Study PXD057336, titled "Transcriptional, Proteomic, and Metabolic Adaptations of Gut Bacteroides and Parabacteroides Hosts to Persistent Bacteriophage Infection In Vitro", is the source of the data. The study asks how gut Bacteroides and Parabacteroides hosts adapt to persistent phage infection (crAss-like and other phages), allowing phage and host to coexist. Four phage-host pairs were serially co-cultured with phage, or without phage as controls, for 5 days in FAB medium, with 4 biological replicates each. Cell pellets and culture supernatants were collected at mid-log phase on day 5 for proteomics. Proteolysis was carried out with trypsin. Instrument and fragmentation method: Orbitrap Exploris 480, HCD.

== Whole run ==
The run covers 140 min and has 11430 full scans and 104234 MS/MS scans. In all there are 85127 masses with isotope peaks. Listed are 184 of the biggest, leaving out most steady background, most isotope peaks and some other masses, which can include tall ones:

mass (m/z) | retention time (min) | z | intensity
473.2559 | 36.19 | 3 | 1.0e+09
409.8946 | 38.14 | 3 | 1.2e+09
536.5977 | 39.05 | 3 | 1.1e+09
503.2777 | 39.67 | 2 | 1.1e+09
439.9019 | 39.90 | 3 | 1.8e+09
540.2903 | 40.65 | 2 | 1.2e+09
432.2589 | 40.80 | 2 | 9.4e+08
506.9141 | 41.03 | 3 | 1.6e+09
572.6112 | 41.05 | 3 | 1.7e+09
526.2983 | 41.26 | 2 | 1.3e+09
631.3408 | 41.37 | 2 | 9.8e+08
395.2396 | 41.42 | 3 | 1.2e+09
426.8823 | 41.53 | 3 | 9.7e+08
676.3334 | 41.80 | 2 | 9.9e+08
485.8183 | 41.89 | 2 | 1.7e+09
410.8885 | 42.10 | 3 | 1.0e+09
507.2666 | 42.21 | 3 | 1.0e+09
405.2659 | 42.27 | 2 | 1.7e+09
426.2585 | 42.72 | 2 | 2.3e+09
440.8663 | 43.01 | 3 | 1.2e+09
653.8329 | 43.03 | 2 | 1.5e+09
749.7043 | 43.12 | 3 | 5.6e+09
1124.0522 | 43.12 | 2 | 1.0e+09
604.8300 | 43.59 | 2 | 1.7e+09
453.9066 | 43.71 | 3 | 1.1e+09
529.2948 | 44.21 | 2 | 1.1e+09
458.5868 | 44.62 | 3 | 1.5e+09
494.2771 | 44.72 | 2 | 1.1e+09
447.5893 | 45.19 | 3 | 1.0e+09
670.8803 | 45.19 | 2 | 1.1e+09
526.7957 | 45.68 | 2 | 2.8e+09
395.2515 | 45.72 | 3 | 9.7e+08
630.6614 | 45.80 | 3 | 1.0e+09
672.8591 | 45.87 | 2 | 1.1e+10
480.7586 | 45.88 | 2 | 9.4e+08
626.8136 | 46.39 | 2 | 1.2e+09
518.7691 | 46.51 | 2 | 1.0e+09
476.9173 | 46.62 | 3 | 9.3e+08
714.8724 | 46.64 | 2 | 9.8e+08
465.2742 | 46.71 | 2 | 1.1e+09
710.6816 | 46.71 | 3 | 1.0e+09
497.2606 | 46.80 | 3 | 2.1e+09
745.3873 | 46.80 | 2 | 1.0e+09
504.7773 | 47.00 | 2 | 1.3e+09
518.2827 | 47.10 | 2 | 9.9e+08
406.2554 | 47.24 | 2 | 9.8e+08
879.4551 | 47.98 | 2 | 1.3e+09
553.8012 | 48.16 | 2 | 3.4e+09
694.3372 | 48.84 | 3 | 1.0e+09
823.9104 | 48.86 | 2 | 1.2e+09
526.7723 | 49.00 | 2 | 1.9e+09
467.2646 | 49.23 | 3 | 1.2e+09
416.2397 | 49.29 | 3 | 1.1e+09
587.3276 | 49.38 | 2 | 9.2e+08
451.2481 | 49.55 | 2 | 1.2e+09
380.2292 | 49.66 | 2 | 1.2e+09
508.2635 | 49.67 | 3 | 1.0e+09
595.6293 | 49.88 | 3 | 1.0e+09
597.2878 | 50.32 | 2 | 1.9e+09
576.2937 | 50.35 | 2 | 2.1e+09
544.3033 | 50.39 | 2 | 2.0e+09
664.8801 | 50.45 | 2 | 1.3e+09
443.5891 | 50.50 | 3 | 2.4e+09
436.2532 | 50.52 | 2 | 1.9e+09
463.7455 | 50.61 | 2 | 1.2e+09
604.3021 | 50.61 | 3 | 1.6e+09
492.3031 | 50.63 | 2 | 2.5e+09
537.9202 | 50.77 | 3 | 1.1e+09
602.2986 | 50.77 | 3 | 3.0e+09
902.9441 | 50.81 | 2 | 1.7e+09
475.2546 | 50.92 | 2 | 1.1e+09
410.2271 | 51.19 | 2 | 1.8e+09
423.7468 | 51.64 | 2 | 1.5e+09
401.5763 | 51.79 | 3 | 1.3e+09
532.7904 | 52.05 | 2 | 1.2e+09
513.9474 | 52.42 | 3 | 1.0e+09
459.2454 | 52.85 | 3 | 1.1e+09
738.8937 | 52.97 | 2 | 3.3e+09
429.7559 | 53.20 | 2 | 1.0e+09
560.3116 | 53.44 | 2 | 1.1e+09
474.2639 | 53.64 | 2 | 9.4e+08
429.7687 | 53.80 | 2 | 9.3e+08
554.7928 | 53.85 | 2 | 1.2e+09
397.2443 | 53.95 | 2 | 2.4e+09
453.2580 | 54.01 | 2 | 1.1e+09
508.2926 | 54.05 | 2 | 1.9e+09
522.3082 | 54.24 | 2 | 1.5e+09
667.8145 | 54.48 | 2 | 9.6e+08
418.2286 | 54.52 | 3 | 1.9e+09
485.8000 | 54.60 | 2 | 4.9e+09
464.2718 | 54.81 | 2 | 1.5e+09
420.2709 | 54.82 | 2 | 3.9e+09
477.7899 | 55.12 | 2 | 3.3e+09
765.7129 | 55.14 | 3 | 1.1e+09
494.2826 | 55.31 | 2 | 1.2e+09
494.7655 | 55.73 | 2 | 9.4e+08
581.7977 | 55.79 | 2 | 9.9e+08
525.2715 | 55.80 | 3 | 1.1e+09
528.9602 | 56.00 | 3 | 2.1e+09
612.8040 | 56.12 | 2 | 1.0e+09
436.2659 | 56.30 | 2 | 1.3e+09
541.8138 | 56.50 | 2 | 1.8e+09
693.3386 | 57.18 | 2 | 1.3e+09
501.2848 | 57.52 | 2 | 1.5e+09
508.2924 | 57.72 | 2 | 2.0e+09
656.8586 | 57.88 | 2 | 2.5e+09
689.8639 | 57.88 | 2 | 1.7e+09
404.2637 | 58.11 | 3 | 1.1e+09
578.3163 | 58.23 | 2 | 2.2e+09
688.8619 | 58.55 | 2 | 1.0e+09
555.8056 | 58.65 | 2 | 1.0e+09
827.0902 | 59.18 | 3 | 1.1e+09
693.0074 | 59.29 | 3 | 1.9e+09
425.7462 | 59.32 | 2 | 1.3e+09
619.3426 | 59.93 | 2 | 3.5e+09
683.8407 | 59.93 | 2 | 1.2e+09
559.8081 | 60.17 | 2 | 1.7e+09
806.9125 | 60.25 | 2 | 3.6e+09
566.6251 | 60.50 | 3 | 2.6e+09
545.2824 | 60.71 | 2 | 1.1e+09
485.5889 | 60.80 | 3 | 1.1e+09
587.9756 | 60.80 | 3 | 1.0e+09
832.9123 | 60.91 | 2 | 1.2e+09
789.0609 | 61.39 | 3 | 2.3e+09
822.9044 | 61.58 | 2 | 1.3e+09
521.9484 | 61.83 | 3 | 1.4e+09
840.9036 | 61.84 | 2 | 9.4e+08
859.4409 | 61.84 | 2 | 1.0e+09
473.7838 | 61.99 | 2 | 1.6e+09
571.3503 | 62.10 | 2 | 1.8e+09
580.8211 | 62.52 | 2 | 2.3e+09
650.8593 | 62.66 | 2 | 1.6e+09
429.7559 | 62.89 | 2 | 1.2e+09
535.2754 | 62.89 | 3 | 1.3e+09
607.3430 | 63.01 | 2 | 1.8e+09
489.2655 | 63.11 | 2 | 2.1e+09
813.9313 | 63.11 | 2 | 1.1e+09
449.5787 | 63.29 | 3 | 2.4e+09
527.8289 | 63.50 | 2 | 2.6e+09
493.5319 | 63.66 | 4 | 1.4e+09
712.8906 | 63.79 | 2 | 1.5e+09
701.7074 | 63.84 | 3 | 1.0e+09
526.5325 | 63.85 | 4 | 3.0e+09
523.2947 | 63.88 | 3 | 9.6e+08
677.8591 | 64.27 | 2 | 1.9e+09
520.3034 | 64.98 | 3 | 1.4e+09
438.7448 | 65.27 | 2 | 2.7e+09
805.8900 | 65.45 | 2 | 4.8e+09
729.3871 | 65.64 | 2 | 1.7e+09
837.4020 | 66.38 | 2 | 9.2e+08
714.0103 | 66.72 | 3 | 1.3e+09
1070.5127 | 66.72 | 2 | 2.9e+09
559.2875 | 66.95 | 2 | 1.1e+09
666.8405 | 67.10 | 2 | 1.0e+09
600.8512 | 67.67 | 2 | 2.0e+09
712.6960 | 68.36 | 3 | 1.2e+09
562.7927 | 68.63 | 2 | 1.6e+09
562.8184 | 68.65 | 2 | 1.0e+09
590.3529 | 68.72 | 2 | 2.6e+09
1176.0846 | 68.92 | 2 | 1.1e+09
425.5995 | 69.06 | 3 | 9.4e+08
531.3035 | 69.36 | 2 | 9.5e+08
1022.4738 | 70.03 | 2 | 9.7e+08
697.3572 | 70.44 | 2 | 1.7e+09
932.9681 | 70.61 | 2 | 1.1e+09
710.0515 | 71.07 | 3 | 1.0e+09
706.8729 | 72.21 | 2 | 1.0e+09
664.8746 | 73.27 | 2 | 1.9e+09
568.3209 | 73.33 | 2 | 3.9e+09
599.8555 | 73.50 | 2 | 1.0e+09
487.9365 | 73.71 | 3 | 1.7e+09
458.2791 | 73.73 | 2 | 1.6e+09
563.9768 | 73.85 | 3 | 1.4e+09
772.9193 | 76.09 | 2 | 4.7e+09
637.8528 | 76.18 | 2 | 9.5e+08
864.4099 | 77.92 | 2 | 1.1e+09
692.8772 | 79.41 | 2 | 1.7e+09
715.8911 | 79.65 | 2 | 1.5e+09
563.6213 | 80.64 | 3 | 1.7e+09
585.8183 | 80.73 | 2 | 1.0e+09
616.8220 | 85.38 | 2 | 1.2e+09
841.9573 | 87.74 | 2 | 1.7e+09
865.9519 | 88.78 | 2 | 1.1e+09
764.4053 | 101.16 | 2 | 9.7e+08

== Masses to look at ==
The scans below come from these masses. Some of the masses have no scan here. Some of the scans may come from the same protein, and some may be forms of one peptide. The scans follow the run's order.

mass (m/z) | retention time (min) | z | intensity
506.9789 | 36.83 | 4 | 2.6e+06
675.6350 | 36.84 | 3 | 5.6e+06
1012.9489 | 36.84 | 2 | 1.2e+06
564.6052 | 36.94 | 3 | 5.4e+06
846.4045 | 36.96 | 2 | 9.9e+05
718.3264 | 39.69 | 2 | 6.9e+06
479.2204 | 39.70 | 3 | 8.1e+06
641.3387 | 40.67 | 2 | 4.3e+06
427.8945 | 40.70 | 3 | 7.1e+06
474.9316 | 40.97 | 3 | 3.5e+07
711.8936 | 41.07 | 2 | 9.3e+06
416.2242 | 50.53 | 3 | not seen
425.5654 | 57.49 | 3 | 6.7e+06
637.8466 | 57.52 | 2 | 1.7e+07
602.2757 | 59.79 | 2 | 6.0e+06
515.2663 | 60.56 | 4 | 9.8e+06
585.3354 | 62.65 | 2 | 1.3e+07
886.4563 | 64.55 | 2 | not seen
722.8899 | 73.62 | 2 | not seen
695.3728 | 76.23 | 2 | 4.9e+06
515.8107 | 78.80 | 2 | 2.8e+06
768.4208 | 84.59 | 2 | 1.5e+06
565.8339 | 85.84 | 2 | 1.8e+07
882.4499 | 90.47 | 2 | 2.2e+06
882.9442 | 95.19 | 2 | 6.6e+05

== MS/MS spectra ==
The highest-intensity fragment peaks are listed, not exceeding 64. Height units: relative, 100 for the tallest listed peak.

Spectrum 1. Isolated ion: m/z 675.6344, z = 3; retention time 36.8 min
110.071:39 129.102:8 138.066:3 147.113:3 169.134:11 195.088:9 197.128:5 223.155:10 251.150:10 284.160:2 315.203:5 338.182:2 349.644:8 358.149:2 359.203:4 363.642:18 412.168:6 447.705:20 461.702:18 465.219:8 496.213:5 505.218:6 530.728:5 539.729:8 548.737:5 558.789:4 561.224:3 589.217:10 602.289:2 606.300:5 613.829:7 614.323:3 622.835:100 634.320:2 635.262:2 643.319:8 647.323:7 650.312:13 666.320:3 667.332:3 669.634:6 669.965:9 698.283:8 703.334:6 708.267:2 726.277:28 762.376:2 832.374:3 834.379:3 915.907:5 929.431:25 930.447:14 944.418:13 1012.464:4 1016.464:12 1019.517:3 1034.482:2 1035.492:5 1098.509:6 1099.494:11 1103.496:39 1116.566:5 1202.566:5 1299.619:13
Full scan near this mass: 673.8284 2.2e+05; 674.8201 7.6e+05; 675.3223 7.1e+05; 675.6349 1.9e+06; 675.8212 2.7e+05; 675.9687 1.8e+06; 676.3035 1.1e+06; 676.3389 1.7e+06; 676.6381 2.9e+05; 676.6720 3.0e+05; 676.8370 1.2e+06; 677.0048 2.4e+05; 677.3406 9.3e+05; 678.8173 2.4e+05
Possible sequences:
  HGYAC(cam)HPVSSPETNESPR - 0.99
Peak assignments:
  359.20 y3
  602.29 y5
  703.33 y6
  832.37 y7
  929.43 y8
  465.22 y8(2+)
  1016.46 y9
  1103.50 y10
  1202.57 y11
  1299.62 y12
  650.31 y12(2+)
  834.38 y15(2+)
  915.91 y16(2+)
  944.42 y17(2+)
  195.09 b2
  358.15 b3
  589.22 b5
  726.28 b6
  363.64 b6(2+)
  412.17 b7(2+)
  461.70 b8(2+)
  505.22 b9(2+)
  548.74 b10(2+)
  708.27 b6-18
  496.21 b9-18(2+)
  539.73 b10-18(2+)
  561.22 a5
  698.28 a6
  669.63 precursor-18(3+)
  169.13 PV-28 internal
  197.13 PV internal
  284.16 PVS internal
  110.07 Imm-H
  669.97 precursor-18(3+)+i

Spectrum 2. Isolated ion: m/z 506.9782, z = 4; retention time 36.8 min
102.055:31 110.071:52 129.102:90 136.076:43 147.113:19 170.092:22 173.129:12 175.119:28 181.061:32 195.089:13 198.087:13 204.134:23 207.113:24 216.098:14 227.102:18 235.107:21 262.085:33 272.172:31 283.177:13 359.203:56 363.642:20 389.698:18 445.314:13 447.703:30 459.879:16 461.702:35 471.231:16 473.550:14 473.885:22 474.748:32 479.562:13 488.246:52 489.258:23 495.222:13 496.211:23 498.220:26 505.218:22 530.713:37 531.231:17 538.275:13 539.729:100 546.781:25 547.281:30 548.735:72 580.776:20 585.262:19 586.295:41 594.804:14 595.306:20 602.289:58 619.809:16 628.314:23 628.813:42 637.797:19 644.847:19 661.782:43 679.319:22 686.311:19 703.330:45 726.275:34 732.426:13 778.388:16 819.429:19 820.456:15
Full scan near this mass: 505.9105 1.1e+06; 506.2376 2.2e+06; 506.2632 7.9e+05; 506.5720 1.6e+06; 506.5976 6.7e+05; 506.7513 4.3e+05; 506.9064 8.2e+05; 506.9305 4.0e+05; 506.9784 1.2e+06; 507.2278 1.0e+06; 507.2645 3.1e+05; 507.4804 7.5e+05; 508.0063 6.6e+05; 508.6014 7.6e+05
The same neutral mass as scan 1, in a different charge state and at about the same time. The peaks in common include that scan's b6, b6(2+), b8(2+), b9(2+), b10(2+), y3, y5 and y6.
Possible sequences:
  HGYAC(cam)HPVSSPETNESPR - 0.99
Peak assignments:
  175.12 y1
  272.17 y2
  359.20 y3
  488.25 y4
  602.29 y5
  703.33 y6
  479.56 y13(3+)
  195.09 b2
  726.28 b6
  363.64 b6(2+)
  461.70 b8(2+)
  505.22 b9(2+)
  548.74 b10(2+)
  661.78 b12(2+)
  585.26 y5-17
  686.31 y6-17
  496.21 b9-18(2+)
  539.73 b10-18(2+)
  198.09 TN-18 internal
  207.11 YA-28 internal
  216.10 TN internal
  227.10 PE internal
  235.11 YA internal
  102.06 Imm-E
  110.07 Imm-H
  136.08 Imm-Y

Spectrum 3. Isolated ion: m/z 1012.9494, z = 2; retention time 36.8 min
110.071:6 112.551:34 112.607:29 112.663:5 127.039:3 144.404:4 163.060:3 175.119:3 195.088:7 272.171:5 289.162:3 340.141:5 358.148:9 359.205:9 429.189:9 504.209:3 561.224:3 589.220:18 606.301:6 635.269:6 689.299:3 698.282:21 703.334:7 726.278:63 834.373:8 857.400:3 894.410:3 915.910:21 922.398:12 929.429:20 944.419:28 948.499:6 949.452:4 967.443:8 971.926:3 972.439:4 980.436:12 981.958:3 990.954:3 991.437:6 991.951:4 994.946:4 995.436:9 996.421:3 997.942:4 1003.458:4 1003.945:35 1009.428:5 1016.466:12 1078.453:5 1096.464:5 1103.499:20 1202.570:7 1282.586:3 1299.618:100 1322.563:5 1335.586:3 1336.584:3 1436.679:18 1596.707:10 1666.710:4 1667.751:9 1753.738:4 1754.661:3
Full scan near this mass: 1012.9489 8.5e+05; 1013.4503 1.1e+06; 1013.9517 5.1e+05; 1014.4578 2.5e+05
Same neutral mass as scan 2, at another charge and at about the same time. Recurring here: that scan's b2, b6, y1, y2, y3 and y6.
Possible sequences:
  HGYAC(cam)HPVSSPETNESPR - 0.99
Peak assignments:
  175.12 y1
  272.17 y2
  359.21 y3
  703.33 y6
  929.43 y8
  1016.47 y9
  1103.50 y10
  1202.57 y11
  1299.62 y12
  1436.68 y13
  1596.71 y14
  1667.75 y15
  834.37 y15(2+)
  915.91 y16(2+)
  944.42 y17(2+)
  195.09 b2
  358.15 b3
  429.19 b4
  589.22 b5
  726.28 b6
  922.40 b8
  1009.43 b9
  1096.46 b10
  1322.56 b12
  1666.71 b15
  1753.74 b16
  1282.59 y12-17
  340.14 b3-18
  1078.45 b10-18
  561.22 a5
  698.28 a6
  894.41 a8
  1003.95 precursor-18(2+)
  110.07 Imm-H

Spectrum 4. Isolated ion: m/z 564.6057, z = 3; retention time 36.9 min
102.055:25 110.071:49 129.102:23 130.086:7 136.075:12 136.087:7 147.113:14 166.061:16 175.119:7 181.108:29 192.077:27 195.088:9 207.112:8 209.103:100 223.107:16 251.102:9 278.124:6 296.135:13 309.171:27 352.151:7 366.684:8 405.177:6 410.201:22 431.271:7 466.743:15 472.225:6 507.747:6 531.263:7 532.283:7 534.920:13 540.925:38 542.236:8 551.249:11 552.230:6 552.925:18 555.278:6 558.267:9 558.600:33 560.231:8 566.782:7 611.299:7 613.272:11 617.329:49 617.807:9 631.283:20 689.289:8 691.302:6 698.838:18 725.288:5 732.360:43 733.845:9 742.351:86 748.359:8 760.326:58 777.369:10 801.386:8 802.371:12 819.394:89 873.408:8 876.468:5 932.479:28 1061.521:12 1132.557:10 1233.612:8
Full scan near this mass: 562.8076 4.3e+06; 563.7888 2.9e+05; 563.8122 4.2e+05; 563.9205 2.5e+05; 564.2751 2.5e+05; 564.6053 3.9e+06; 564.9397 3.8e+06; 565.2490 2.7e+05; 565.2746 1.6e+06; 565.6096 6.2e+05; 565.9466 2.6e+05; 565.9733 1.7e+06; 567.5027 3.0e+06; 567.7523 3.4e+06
Possible sequences:
  AHSYTAELSDGERQK - 0.99
Peak assignments:
  147.11 y1
  431.27 y3
  617.33 y5
  309.17 y5(2+)
  732.36 y6
  366.68 y6(2+)
  819.39 y7
  410.20 y7(2+)
  932.48 y8
  466.74 y8(2+)
  1061.52 y9
  531.26 y9(2+)
  1132.56 y10
  566.78 y10(2+)
  1233.61 y11
  698.84 y12(2+)
  742.35 y13(2+)
  540.93 y14(3+)
  209.10 b2
  296.14 b3
  631.28 b6
  760.33 b7
  873.41 b8
  129.10 y1-18
  130.09 y1-17
  801.39 y7-18
  802.37 y7-17
  558.27 y10-17(2+)
  733.85 y13-17(2+)
  278.12 b3-18
  542.24 b5-18
  613.27 b6-18
  181.11 a2
  558.60 precursor-18(3+)
  223.11 SY-28 internal
  251.10 SY internal
  352.15 SYT internal
  102.06 Imm-E
  110.07 Imm-H
  136.08 Imm-Y

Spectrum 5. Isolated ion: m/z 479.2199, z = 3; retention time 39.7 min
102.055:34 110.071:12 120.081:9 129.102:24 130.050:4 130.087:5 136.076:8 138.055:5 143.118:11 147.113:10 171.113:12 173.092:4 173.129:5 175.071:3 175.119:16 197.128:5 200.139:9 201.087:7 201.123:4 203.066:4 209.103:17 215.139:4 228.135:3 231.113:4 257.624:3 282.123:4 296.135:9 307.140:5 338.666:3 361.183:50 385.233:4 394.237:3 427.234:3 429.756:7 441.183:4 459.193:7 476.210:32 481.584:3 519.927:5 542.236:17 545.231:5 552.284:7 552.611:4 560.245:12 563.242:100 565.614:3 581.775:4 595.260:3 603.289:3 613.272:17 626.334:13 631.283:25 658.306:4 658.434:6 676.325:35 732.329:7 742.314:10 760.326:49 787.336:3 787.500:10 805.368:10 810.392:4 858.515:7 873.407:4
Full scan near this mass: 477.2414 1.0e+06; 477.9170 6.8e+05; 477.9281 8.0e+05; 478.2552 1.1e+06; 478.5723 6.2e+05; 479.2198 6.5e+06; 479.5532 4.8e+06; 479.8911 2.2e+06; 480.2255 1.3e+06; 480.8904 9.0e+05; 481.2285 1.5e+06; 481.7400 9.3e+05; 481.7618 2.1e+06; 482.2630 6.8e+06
Relative to scan 4, the neutral mass is about 256.16 Da lighter. Shared peaks include scan 4's b2, b3, b6, b7 and b8. Shifted by that mass, divided by the ion's charge: scan 4's y3 to 175.12 (y1 here), y6 to 476.21 (y4 here), y7 to 563.24 (y5 here), y7(2+) to 282.12 (y5(2+) here), y8 to 676.33 (y6 here).
Possible sequences:
  AHSYTAELSDGER - 0.99
Peak assignments:
  175.12 y1
  361.18 y3
  476.21 y4
  563.24 y5
  282.12 y5(2+)
  676.33 y6
  338.67 y6(2+)
  805.37 y7
  209.10 b2
  296.14 b3
  459.19 b4
  560.25 b5
  631.28 b6
  760.33 b7
  873.41 b8
  545.23 y5-18
  441.18 b4-18
  542.24 b5-18
  613.27 b6-18
  307.14 b6-18(2+)
  742.31 b7-18
  603.29 a6
  732.33 a7
  173.09 TA internal
  173.13 LS-28 internal
  175.07 SD-28 internal
  201.09 AE internal
  201.12 LS internal
  203.07 SD internal
  102.06 Imm-E
  110.07 Imm-H
  136.08 Imm-Y

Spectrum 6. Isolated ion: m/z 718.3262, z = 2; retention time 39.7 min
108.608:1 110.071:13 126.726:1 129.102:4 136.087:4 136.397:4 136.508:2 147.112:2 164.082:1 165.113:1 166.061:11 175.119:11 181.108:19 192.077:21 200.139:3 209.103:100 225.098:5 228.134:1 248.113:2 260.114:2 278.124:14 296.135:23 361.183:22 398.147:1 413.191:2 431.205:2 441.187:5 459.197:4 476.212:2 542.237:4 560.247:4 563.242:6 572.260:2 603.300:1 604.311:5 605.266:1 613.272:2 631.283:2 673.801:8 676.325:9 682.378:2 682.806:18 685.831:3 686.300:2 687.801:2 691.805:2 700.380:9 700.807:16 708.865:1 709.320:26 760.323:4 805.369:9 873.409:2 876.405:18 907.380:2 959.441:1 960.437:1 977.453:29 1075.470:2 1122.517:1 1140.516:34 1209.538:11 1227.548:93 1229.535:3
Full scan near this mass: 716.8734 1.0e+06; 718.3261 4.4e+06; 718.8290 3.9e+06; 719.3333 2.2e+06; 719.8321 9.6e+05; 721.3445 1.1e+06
Same neutral mass as scan 5, in a different charge state and at about the same time. Recurring here: that scan's b7, b8, y1, y3, y4, y5, y6 and y7.
Possible sequences:
  AHSYTAELSDGER - 0.99
Peak assignments:
  175.12 y1
  361.18 y3
  476.21 y4
  563.24 y5
  676.33 y6
  805.37 y7
  876.41 y8
  977.45 y9
  1140.52 y10
  1227.55 y11
  682.81 y12(2+)
  209.10 b2
  296.14 b3
  459.20 b4
  560.25 b5
  631.28 b6
  760.32 b7
  873.41 b8
  960.44 b9
  1075.47 b10
  959.44 y9-18
  1209.54 y11-18
  673.80 y12-18(2+)
  278.12 b3-18
  441.19 b4-18
  542.24 b5-18
  613.27 b6-18
  181.11 a2
  431.21 a4
  709.32 precursor-18(2+)
  225.10 HS internal
  110.07 Imm-H

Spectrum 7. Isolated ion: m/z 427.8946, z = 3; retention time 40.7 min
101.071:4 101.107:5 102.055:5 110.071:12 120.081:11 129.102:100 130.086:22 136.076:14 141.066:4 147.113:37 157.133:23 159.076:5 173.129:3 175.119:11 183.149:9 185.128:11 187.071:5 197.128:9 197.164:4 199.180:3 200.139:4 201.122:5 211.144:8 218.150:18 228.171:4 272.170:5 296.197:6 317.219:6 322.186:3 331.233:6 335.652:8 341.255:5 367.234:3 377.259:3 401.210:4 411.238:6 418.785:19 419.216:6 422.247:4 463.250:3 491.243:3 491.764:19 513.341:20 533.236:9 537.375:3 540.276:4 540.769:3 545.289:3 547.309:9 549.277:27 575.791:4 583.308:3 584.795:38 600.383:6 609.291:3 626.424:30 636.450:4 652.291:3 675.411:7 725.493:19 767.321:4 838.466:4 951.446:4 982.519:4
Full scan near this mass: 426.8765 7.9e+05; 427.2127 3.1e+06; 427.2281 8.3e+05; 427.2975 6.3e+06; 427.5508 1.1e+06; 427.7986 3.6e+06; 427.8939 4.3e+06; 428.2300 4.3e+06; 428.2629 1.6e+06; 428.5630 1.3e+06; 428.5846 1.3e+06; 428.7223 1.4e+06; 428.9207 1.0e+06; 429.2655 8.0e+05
Possible sequences:
  LADGSYKTDLAK - 0.99
Peak assignments:
  147.11 y1
  218.15 y2
  331.23 y3
  547.31 y5
  838.47 y7
  463.25 y8(2+)
  982.52 y9
  491.76 y9(2+)
  549.28 y10(2+)
  584.80 y11(2+)
  185.13 b2
  951.45 b9
  129.10 y1-18
  130.09 y1-17
  200.14 y2-18
  201.12 y2-17
  540.28 y10-18(2+)
  540.77 y10-17(2+)
  575.79 y11-18(2+)
  157.13 a2
  101.11 Imm-K
  136.08 Imm-Y
Likely also present: KVLPVVAK/2 at m/z 427.30, with b2 228.17, y3 317.22, b3 341.26, y5 513.34, b5 537.38, y6 626.42, y7 725.49

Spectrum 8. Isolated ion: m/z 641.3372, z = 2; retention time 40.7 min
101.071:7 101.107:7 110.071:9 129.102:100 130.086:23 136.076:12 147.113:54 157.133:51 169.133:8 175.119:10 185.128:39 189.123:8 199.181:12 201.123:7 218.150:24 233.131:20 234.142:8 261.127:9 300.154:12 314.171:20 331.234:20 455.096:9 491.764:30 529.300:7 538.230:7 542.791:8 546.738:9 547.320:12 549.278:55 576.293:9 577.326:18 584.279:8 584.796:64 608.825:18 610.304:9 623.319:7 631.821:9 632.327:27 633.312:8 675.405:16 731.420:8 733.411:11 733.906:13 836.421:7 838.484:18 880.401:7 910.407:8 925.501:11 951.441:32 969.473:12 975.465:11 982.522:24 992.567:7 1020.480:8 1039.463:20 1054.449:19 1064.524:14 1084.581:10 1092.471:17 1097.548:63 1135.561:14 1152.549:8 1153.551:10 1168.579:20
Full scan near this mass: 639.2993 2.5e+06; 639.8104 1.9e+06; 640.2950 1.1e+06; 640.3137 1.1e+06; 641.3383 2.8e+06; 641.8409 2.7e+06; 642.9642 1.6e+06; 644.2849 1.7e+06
Same neutral mass as scan 7, in a different charge state and at about the same time. Recurring here: scan 7's b9, y1, y2, y3, y9, y9(2+), y10(2+) and y11(2+).
Possible sequences:
  LADGSYKTDLAK - 0.99
Peak assignments:
  147.11 y1
  218.15 y2
  331.23 y3
  675.41 y6
  925.50 y8
  982.52 y9
  491.76 y9(2+)
  1097.55 y10
  549.28 y10(2+)
  1168.58 y11
  584.80 y11(2+)
  185.13 b2
  300.15 b3
  836.42 b8
  951.44 b9
  1064.52 b10
  1135.56 b11
  129.10 y1-18
  130.09 y1-17
  201.12 y2-17
  529.30 y5-18
  157.13 a2
  632.33 precursor-18(2+)
  101.11 Imm-K
  136.08 Imm-Y

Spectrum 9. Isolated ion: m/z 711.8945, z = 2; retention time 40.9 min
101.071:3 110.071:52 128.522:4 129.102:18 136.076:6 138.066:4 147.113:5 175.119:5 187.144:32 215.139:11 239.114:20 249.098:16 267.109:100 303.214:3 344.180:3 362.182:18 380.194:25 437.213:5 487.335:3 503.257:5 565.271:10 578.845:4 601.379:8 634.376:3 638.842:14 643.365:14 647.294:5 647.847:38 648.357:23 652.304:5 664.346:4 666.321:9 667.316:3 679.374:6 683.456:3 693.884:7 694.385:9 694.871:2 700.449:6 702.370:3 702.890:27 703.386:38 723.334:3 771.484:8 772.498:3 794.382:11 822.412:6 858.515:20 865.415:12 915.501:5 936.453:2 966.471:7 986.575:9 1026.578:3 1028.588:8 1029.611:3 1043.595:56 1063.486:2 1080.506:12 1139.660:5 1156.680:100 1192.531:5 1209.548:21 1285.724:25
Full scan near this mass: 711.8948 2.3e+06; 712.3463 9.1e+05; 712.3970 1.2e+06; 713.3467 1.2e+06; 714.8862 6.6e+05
Possible sequences:
  HEIGQSAVNALRK - 0.99
Peak assignments:
  147.11 y1
  303.21 y2
  487.34 y4
  601.38 y5
  700.45 y6
  771.48 y7
  858.52 y8
  986.58 y9
  1043.60 y10
  1156.68 y11
  578.85 y11(2+)
  1285.72 y12
  643.37 y12(2+)
  267.11 b2
  380.19 b3
  437.21 b4
  565.27 b5
  652.30 b6
  822.41 b8
  936.45 b9
  638.84 b12(2+)
  129.10 y1-18
  1026.58 y10-17
  1139.66 y11-17
  249.10 b2-18
  239.11 a2
  702.89 precursor-18(2+)
  703.39 precursor-17(2+)
  101.07 Imm-Q
  110.07 Imm-H
Likely also present: TIENTAQYEQAR/2 at m/z 712.34, with y1 175.12, b2 215.14, b3 344.18, y4 503.26, y5 666.32, y6 794.38, y7 865.42, y8 966.47, y9 1080.51, y10 1209.55

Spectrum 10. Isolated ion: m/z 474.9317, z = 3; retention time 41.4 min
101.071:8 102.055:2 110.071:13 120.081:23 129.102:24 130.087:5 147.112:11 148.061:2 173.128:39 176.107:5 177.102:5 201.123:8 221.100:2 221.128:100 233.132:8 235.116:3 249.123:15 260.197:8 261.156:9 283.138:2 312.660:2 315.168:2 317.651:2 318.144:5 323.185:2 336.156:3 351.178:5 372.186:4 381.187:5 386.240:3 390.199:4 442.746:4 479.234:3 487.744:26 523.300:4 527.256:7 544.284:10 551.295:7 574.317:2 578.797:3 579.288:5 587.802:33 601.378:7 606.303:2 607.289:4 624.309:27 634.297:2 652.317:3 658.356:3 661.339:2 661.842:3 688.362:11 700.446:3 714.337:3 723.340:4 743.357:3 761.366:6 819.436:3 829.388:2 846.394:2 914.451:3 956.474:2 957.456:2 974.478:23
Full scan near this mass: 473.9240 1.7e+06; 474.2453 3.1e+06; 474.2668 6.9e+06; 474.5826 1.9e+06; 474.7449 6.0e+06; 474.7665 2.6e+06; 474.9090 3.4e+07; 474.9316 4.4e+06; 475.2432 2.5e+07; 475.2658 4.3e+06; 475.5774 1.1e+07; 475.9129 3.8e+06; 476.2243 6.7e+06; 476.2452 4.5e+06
The same neutral mass as scan 9, at another charge and at about the same time. Recurring here: scan 9's y1, y5 and y6.
Possible sequences:
  HEIGQSAVNALRK - 0.90
Peak assignments:
  147.11 y1
  601.38 y5
  700.45 y6
  386.24 y7(2+)
  283.14 b5(2+)
  723.34 b7
  129.10 y1-18
  130.09 y1-17
  634.30 b6-18
  317.65 b6-18(2+)
  318.14 b6-17(2+)
  101.07 Imm-Q
  102.06 Imm-E
  110.07 Imm-H
Likely also present: TFSIGGVHPHENK/3 at m/z 474.91, with b2 249.12, y2 261.16, b3 336.16, y3 390.20, y4 527.26, y5 624.31, y6 761.37, y9 974.48

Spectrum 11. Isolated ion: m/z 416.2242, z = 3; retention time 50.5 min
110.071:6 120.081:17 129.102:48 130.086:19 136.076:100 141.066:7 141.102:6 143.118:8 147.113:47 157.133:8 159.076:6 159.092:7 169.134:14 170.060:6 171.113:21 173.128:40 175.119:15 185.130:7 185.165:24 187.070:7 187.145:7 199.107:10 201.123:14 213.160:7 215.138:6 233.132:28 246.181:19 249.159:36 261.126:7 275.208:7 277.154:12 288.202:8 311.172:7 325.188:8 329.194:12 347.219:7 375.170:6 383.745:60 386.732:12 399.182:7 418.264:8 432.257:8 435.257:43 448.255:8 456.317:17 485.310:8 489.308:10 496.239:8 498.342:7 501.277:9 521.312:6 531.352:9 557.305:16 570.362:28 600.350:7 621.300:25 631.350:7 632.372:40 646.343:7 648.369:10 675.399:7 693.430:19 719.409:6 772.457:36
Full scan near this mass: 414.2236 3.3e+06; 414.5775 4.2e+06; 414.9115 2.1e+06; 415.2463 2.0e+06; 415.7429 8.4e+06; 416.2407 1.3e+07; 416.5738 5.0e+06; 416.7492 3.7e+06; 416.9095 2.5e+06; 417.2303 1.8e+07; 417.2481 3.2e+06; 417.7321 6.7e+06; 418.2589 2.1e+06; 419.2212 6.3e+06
Possible sequences: not identified

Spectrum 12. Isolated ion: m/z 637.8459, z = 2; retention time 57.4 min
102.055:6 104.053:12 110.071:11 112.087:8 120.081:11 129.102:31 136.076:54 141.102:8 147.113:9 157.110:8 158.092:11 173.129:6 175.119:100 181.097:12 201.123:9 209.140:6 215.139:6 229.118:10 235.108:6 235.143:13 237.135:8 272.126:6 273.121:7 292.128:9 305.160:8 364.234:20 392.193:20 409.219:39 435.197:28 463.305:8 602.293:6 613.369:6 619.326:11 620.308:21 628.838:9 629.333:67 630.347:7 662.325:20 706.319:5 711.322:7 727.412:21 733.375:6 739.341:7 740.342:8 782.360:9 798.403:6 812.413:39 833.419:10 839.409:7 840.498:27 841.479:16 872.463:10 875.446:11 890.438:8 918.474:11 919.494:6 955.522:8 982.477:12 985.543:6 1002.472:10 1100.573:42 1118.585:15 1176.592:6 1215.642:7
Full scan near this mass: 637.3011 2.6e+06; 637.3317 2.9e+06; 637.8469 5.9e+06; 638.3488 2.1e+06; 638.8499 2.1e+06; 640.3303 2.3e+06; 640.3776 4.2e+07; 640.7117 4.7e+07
Possible sequences:
  RYDINPIIDR - 0.99
Peak assignments:
  175.12 y1
  613.37 y5
  727.41 y6
  840.50 y7
  955.52 y8
  1118.59 y9
  435.20 b3
  662.33 b5
  872.46 b7
  985.54 b8
  1100.57 b9
  157.11 y1-18
  158.09 y1-17
  273.12 y2-17
  628.84 precursor-18(2+)
  629.33 precursor-17(2+)
  201.12 DI-28 internal
  229.12 DI internal
  112.09 Imm-R-17
  136.08 Imm-Y

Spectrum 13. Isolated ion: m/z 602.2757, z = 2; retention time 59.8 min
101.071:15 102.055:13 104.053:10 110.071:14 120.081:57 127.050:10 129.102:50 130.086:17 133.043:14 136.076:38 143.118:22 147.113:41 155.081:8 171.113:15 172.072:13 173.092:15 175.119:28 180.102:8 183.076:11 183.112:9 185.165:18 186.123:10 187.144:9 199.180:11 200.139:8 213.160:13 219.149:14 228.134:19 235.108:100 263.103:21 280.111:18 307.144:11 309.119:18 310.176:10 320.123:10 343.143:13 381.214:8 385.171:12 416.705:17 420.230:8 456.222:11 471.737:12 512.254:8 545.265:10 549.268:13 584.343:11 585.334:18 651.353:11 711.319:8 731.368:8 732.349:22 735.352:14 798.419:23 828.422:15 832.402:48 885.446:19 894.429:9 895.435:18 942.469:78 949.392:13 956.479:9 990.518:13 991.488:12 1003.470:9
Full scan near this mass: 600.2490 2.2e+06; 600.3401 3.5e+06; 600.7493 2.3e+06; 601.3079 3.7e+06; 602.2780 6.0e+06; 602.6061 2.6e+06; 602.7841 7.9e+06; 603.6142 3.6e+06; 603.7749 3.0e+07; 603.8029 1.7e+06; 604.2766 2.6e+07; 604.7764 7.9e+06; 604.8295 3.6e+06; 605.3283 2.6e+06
Possible sequences:
  EAGNPWELC(cam)K - 0.99
Peak assignments:
  147.11 y1
  307.14 y2
  420.23 y3
  549.27 y4
  735.35 y5
  832.40 y6
  416.71 y6(2+)
  1003.47 y8
  129.10 y1-18
  130.09 y1-17
  183.08 b2-18
  102.06 a1
  173.09 a2
  133.04 Imm-C(cam)
Likely also present: DFGSFDNFKK/2 at m/z 602.78, with b2 263.10, b3 320.12, y6 798.42, y7 885.45, y8 942.47

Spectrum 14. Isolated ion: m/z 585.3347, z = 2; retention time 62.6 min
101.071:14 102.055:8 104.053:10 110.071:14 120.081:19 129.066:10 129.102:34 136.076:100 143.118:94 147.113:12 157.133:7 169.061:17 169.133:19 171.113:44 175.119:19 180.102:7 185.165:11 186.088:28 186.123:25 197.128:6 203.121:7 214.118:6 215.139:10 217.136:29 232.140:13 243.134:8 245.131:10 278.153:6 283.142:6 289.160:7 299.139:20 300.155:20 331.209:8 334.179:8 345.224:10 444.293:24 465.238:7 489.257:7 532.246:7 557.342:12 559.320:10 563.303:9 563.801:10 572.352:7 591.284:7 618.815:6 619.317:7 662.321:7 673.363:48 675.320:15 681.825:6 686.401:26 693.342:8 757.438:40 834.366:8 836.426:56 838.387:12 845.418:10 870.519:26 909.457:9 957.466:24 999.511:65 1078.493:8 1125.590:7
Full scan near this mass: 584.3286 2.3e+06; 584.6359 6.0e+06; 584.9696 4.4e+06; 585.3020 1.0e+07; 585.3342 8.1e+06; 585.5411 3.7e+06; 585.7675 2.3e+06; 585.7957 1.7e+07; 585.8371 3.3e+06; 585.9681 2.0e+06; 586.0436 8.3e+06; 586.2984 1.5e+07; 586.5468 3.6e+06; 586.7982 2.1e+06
Possible sequences:
  AVELANQVLGR - 0.99
Peak assignments:
  175.12 y1
  232.14 y2
  345.22 y3
  444.29 y4
  572.35 y5
  686.40 y6
  757.44 y7
  870.52 y8
  171.11 b2
  300.16 b3
  143.12 a2
  101.07 Imm-Q
  102.06 Imm-E

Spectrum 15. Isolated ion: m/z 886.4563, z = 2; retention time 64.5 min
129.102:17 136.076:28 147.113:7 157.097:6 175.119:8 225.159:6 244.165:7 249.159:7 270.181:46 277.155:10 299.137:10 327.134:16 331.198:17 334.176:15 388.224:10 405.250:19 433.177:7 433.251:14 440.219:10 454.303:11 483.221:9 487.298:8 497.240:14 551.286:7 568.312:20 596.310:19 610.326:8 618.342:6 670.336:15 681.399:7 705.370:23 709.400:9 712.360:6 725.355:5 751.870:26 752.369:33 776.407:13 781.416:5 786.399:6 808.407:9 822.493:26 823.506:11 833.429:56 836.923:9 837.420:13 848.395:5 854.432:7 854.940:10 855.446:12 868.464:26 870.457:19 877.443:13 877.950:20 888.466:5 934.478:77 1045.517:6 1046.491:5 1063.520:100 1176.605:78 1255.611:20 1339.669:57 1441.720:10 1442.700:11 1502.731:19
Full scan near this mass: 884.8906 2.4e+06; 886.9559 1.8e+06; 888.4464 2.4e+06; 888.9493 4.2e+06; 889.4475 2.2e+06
Possible sequences:
  VGIYYLETGASMRPSK - 0.99
Peak assignments:
  147.11 y1
  331.20 y3
  487.30 y4
  618.34 y5
  705.37 y6
  776.41 y7
  833.43 y8
  934.48 y9
  1063.52 y10
  1176.61 y11
  1339.67 y12
  670.34 y12(2+)
  1502.73 y13
  751.87 y13(2+)
  808.41 y14(2+)
  836.92 y15(2+)
  157.10 b2
  270.18 b3
  596.31 b5
  1441.72 b13
  1045.52 y10-18
  1046.49 y10-17
  712.36 b13-18(2+)
  129.10 a2
  568.31 a5
  877.44 precursor-18(2+)
  877.95 precursor-17(2+)
  249.16 IY-28 internal
  277.16 IY internal
  299.14 YY-28 internal
  327.13 YY internal
  334.18 GIY internal
  440.22 IYY internal
  497.24 GIYY internal
  136.08 Imm-Y
  752.37 y13(2+)+i
  837.42 y15(2+)+i

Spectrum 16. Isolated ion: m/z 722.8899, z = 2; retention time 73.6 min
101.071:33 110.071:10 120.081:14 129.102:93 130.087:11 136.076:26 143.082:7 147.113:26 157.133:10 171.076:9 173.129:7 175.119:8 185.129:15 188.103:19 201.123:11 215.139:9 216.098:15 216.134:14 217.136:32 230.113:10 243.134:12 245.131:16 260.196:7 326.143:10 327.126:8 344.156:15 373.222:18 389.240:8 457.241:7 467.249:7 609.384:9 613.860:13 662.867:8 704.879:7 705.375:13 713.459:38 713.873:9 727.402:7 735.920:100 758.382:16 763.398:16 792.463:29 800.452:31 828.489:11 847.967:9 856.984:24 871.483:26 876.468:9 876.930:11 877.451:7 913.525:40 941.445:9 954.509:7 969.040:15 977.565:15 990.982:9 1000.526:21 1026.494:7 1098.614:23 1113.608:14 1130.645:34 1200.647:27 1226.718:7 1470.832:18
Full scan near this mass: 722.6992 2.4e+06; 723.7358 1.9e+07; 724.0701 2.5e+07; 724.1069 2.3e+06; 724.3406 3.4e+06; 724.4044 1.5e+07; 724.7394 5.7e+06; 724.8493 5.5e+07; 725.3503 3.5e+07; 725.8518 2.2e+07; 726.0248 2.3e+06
Possible sequences:
  MLSLEAPTSASPIK - 0.99
Peak assignments:
  147.11 y1
  260.20 y2
  800.45 y8
  871.48 y9
  1000.53 y10
  1113.61 y11
  1200.65 y12
  245.13 b2
  129.10 y1-18
  130.09 y1-17
  217.14 a2
  713.87 precursor-18(2+)
Likely also present: NTQLEIPFKGNVDPVKLEK/3 at m/z 723.74, with b2 216.10, b3 344.16, y3 389.24, b4 457.24, y10 1098.61, y13 1470.83

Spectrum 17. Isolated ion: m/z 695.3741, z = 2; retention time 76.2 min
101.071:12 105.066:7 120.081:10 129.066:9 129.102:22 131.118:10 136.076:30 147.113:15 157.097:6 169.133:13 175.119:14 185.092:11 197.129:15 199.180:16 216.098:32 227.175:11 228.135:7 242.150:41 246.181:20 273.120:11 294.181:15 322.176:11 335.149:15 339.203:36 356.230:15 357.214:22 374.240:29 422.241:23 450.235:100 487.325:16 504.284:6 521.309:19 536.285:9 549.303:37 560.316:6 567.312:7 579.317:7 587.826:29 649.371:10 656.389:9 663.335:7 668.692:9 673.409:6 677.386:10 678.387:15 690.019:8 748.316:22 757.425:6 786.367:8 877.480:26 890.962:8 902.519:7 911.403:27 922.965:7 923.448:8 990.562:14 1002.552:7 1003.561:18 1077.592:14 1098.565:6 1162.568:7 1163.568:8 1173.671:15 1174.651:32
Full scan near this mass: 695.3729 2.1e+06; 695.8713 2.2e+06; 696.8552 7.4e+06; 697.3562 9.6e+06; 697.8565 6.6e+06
Possible sequences:
  TNPSIEVLNQFK - 0.99
Peak assignments:
  147.11 y1
  294.18 y2
  422.24 y3
  536.29 y4
  649.37 y5
  877.48 y7
  990.56 y8
  1077.59 y9
  1174.65 y10
  587.83 y10(2+)
  216.10 b2
  129.10 y1-18
  579.32 y10-17(2+)
  101.07 Imm-Q
  120.08 Imm-F

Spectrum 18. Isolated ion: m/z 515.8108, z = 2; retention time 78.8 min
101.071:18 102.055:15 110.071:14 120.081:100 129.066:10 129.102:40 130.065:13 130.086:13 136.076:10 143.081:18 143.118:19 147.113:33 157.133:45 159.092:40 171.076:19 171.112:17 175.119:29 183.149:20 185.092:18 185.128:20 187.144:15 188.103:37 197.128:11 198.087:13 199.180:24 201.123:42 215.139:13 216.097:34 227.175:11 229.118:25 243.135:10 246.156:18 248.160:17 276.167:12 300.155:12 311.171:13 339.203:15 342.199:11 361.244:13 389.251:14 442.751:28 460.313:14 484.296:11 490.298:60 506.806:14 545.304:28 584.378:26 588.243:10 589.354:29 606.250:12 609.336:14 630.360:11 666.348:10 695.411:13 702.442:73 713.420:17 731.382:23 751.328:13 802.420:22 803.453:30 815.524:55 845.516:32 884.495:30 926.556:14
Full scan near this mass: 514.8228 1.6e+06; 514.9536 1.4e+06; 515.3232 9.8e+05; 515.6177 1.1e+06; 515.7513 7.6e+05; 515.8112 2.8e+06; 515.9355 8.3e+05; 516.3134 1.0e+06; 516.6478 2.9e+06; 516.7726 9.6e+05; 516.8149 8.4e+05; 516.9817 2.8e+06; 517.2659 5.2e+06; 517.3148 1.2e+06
Possible sequences:
  NTLLEVLTK - 0.99
Peak assignments:
  147.11 y1
  248.16 y2
  361.24 y3
  460.31 y4
  589.35 y5
  702.44 y6
  815.52 y7
  216.10 b2
  129.10 y1-18
  130.09 y1-17
  198.09 b2-18
  311.17 b3-18
  188.10 a2
  506.81 precursor-18(2+)
  102.06 Imm-E

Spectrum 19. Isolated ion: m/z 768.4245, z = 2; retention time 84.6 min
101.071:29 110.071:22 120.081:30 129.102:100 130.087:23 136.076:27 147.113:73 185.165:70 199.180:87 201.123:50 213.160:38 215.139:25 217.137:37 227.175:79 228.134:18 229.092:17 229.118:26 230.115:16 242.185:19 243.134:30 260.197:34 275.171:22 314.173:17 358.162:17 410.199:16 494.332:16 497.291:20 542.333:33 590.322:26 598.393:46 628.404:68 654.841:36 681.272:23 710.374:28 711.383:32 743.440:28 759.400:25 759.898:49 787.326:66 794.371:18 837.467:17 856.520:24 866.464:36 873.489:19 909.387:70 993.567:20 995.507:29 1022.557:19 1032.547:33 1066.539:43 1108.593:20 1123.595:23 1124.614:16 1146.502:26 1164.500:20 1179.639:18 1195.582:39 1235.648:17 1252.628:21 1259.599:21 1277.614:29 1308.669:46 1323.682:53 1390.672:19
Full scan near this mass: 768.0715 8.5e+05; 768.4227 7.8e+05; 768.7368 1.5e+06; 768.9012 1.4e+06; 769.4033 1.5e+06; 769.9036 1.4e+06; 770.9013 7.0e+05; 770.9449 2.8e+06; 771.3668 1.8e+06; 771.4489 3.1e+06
Possible sequences:
  IIIEAEGVSYEIAK at M+1 - 0.90
Peak assignments:
  147.11 y1
  710.37 y6
  866.46 y8
  995.51 y9
  1066.54 y10
  1195.58 y11
  1308.67 y12
  654.84 y12(2+)
  711.38 y13(2+)
  227.18 b2
  129.10 y1-18
  130.09 y1-17
  201.12 y2-17
  199.18 a2
  759.40 precursor-17(2+)
  314.17 IEA internal
  136.08 Imm-Y
  759.90 precursor-17(2+)+i
Likely also present: DIEADHLDPASLLK/2 at m/z 768.90, with b2 229.12, y2 260.20, b3 358.16, y6 628.40, b7 794.37, y8 856.52, y11 1179.64

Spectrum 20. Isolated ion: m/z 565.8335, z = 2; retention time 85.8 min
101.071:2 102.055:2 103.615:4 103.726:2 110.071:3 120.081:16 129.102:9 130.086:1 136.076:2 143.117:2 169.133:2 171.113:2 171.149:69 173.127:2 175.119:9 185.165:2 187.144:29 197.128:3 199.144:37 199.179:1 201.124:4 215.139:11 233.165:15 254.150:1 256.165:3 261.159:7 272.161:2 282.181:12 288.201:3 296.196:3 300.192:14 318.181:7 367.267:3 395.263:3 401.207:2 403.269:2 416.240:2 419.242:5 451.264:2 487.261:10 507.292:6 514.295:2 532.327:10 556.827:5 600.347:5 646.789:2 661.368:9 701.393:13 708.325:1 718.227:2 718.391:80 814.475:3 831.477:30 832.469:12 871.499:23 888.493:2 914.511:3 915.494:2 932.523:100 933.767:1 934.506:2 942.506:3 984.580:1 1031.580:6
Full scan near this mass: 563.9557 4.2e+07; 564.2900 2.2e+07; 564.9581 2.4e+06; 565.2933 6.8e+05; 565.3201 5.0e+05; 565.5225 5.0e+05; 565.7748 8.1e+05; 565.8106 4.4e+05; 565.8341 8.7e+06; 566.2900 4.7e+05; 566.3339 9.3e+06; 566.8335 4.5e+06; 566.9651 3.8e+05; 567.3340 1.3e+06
Possible sequences:
  VVTLGEIMLR - 0.99
Peak assignments:
  175.12 y1
  288.20 y2
  419.24 y3
  532.33 y4
  661.37 y5
  718.39 y6
  831.48 y7
  416.24 y7(2+)
  932.52 y8
  1031.58 y9
  199.14 b2
  300.19 b3
  914.51 y8-18
  915.49 y8-17
  507.29 y9-18(2+)
  282.18 b3-18
  395.26 b4-18
  171.15 a2
  556.83 precursor-18(2+)
  143.12 LG-28 internal
  171.11 LG internal
  173.13 VT-28 internal
  187.14 TL-28 internal
  197.13 TL-18 internal
  201.12 VT internal
  215.14 TL internal
  254.15 TLG-18 internal
  272.16 TLG internal
  102.06 Imm-E
Likely also present: FLGLTIPTNR/2 at m/z 566.33, with b2 261.16, b3 318.18, y4 487.26, y5 600.35, y6 701.39, y7 814.48, y8 871.50, y9 984.58

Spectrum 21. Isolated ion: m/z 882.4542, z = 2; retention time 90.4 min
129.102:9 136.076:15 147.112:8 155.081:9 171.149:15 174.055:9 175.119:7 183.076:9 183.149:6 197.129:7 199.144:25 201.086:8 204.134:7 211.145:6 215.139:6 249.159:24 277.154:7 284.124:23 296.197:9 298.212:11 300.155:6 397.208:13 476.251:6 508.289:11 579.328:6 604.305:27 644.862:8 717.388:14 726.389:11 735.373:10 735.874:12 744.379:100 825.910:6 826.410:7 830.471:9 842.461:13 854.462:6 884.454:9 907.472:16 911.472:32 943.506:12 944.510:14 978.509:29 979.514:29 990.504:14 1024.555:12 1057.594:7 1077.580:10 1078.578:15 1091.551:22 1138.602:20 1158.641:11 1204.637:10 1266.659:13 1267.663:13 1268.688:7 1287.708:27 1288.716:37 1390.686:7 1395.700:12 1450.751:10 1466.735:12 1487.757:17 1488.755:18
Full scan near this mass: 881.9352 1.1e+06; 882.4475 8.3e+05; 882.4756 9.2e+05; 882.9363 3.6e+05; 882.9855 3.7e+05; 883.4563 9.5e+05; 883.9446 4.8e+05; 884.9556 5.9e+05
Possible sequences:
  LYPGELTC(cam)LLGANGTGK - 0.99
Peak assignments:
  147.11 y1
  204.13 y2
  476.25 y5
  604.31 y7
  717.39 y8
  830.47 y9
  990.50 y10
  1091.55 y11
  1204.64 y12
  1390.69 y14
  1487.76 y15
  744.38 y15(2+)
  825.91 y16(2+)
  277.15 b2
  129.10 y1-18
  735.37 y15-18(2+)
  735.87 y15-17(2+)
  249.16 a2
  284.12 PGE internal
  300.16 GEL internal
  397.21 PGEL internal
  136.08 Imm-Y
  826.41 y16(2+)+i
  1488.76 y15+i
Likely also present: VVVAEQNLGQFAGYLR/2 at m/z 882.48, with y1 175.12, b2 199.14, b3 298.21, y4 508.29, y5 579.33, y6 726.39, y8 911.47, y9 1024.56, y10 1138.60, y11 1266.66, y12 1395.70, y13 1466.74

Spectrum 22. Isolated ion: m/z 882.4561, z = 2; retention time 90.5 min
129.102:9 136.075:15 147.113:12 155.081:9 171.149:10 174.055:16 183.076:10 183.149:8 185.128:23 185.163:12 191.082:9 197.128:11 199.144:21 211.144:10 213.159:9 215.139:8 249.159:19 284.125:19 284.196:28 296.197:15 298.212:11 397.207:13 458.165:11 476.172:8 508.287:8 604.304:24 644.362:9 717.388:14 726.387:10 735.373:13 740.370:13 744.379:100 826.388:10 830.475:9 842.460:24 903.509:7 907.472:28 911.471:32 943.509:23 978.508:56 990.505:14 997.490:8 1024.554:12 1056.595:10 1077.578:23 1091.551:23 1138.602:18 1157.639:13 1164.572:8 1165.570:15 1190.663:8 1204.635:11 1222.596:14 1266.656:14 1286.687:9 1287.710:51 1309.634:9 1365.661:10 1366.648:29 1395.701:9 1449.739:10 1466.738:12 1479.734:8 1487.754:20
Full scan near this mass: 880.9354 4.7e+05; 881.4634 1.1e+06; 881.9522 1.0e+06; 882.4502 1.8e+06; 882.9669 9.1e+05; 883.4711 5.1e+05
Same precursor as scan 21 and at about the same time. The peaks in common include that scan's y7, y8, y9, y10, y11, y12, y15 and y15(2+).
Possible sequences:
  LYPGELTC(cam)LLGANGTGK - 0.99
Peak assignments:
  147.11 y1
  604.30 y7
  717.39 y8
  830.48 y9
  990.51 y10
  1091.55 y11
  1204.64 y12
  1487.75 y15
  744.38 y15(2+)
  129.10 y1-18
  735.37 y15-18(2+)
  249.16 a2
  284.13 PGE internal
  284.20 LLG internal
  397.21 PGEL internal
  136.08 Imm-Y
Likely also present: VVVAEQNLGQFAGYLR/2 at m/z 882.48, with b2 199.14, b3 298.21, y4 508.29, y8 911.47, y9 1024.55, y10 1138.60, y11 1266.66, y12 1395.70, y13 1466.74

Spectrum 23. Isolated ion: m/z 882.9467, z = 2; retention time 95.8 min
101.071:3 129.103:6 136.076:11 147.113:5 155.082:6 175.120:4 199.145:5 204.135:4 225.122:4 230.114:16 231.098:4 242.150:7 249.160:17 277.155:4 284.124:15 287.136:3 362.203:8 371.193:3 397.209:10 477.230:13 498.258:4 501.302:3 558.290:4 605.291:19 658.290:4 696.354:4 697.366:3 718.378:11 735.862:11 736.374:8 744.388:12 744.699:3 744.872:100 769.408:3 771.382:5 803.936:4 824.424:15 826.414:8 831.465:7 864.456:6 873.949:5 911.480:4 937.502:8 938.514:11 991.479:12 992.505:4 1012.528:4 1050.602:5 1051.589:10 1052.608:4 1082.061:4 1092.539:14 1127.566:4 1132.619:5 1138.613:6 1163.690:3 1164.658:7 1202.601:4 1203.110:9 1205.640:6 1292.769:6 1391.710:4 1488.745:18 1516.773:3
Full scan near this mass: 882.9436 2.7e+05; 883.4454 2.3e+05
Compared with scan 22, the neutral mass is about 0.98 Da heavier. The peaks in common include scan 22's y1. Moved by the same mass: scan 22's y7 to 605.29, y8 to 718.38, y9 to 831.47, y10 to 991.48, y11 to 1092.54.
Possible sequences:
  LYPGELTC(cam)LLGAN(deam)GTGK - 0.99
Peak assignments:
  147.11 y1
  204.14 y2
  362.20 y4
  477.23 y5
  605.29 y7
  718.38 y8
  831.47 y9
  991.48 y10
  1092.54 y11
  1205.64 y12
  1391.71 y14
  696.35 y14(2+)
  1488.75 y15
  744.87 y15(2+)
  826.41 y16(2+)
  277.16 b2
  129.10 y1-18
  735.86 y15-18(2+)
  249.16 a2
  873.95 precursor-18(2+)
  155.08 PG internal
  242.15 LGA internal
  284.12 PGE internal
  397.21 PGEL internal
  498.26 PGELT internal
  658.29 PGELTC(cam) internal
  136.08 Imm-Y

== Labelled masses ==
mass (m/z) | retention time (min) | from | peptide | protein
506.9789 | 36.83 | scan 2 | HGYAC(cam)HPVSSPETNESPR | ABC transporter ATP-binding protein (A0AB37MAR4)
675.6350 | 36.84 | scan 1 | HGYAC(cam)HPVSSPETNESPR | ABC transporter ATP-binding protein (A0AB37MAR4)
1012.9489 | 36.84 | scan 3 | HGYAC(cam)HPVSSPETNESPR | ABC transporter ATP-binding protein (A0AB37MAR4)
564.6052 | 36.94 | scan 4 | AHSYTAELSDGERQK | ABC transporter ATP-binding protein (A0AB37MAR4)
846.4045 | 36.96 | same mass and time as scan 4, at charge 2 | AHSYTAELSDGERQK | ABC transporter ATP-binding protein (A0AB37MAR4)
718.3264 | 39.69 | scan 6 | AHSYTAELSDGER | ABC transporter ATP-binding protein (A0AB37MAR4)
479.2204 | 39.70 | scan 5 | AHSYTAELSDGER | ABC transporter ATP-binding protein (A0AB37MAR4)
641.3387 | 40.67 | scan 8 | LADGSYKTDLAK | RagB/SusD family nutrient uptake outer membrane protein (A0A3E4KP37)
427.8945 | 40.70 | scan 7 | LADGSYKTDLAK | RagB/SusD family nutrient uptake outer membrane protein (A0A3E4KP37)
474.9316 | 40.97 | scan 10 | HEIGQSAVNALRK | Sugar kinase (A0A414L419)
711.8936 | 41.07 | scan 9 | HEIGQSAVNALRK | Sugar kinase (A0A414L419)
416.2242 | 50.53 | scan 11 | not assigned | -
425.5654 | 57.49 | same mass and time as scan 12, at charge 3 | RYDINPIIDR | Sugar kinase (A0A414L419)
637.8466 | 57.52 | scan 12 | RYDINPIIDR | Sugar kinase (A0A414L419)
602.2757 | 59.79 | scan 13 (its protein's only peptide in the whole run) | EAGNPWELC(cam)K | FAH family protein (A0A139LTA6) (rests on one peptide)
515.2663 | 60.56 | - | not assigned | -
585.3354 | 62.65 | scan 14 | AVELANQVLGR | RagB/SusD family nutrient uptake outer membrane protein (A0A3E4KP37)
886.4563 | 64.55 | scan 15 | VGIYYLETGASMRPSK | Sugar kinase (A0A414L419)
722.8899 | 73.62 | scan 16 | MLSLEAPTSASPIK | RagB/SusD family nutrient uptake outer membrane protein (A0A3E4KP37)
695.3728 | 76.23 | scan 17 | TNPSIEVLNQFK | RagB/SusD family nutrient uptake outer membrane protein (A0A3E4KP37)
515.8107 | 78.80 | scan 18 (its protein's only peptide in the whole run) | NTLLEVLTK | Hydrogen peroxide-inducible genes activator (A0A3E4KRN6) (rests on one peptide)
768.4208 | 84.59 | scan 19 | IIIEAEGVSYEIAK at M+1 | rplP
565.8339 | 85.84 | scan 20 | VVTLGEIMLR | Sugar kinase (A0A414L419)
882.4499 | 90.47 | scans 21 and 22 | LYPGELTC(cam)LLGANGTGK | ABC transporter ATP-binding protein (A0AB37MAR4)
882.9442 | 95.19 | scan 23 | LYPGELTC(cam)LLGAN(deam)GTGK | ABC transporter ATP-binding protein (A0AB37MAR4)

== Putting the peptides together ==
- Scans 1, 2, 3, 4, 5, 6, 21, 22 and 23: 4 peptides of ABC transporter ATP-binding protein (DWZ32_15400, A0AB37MAR4, Bacteroides intestinalis). These scans cover residues 32-48, 139-153 and 287-304 of its 333 residues.
- Scans 7, 8, 14, 16 and 17: 4 peptides of RagB/SusD family nutrient uptake outer membrane protein (DWX27_02350, A0A3E4KP37, Bacteroides intestinalis). These scans cover residues 86-99, 405-428 and 484-494 of its 623 residues.
- Scans 9, 10, 12, 15 and 20: 4 peptides of Sugar kinase (DW712_18320, A0A414L419, Bacteroides intestinalis). These scans cover residues 5-14, 60-72, 87-102 and 268-277 of its 341 residues.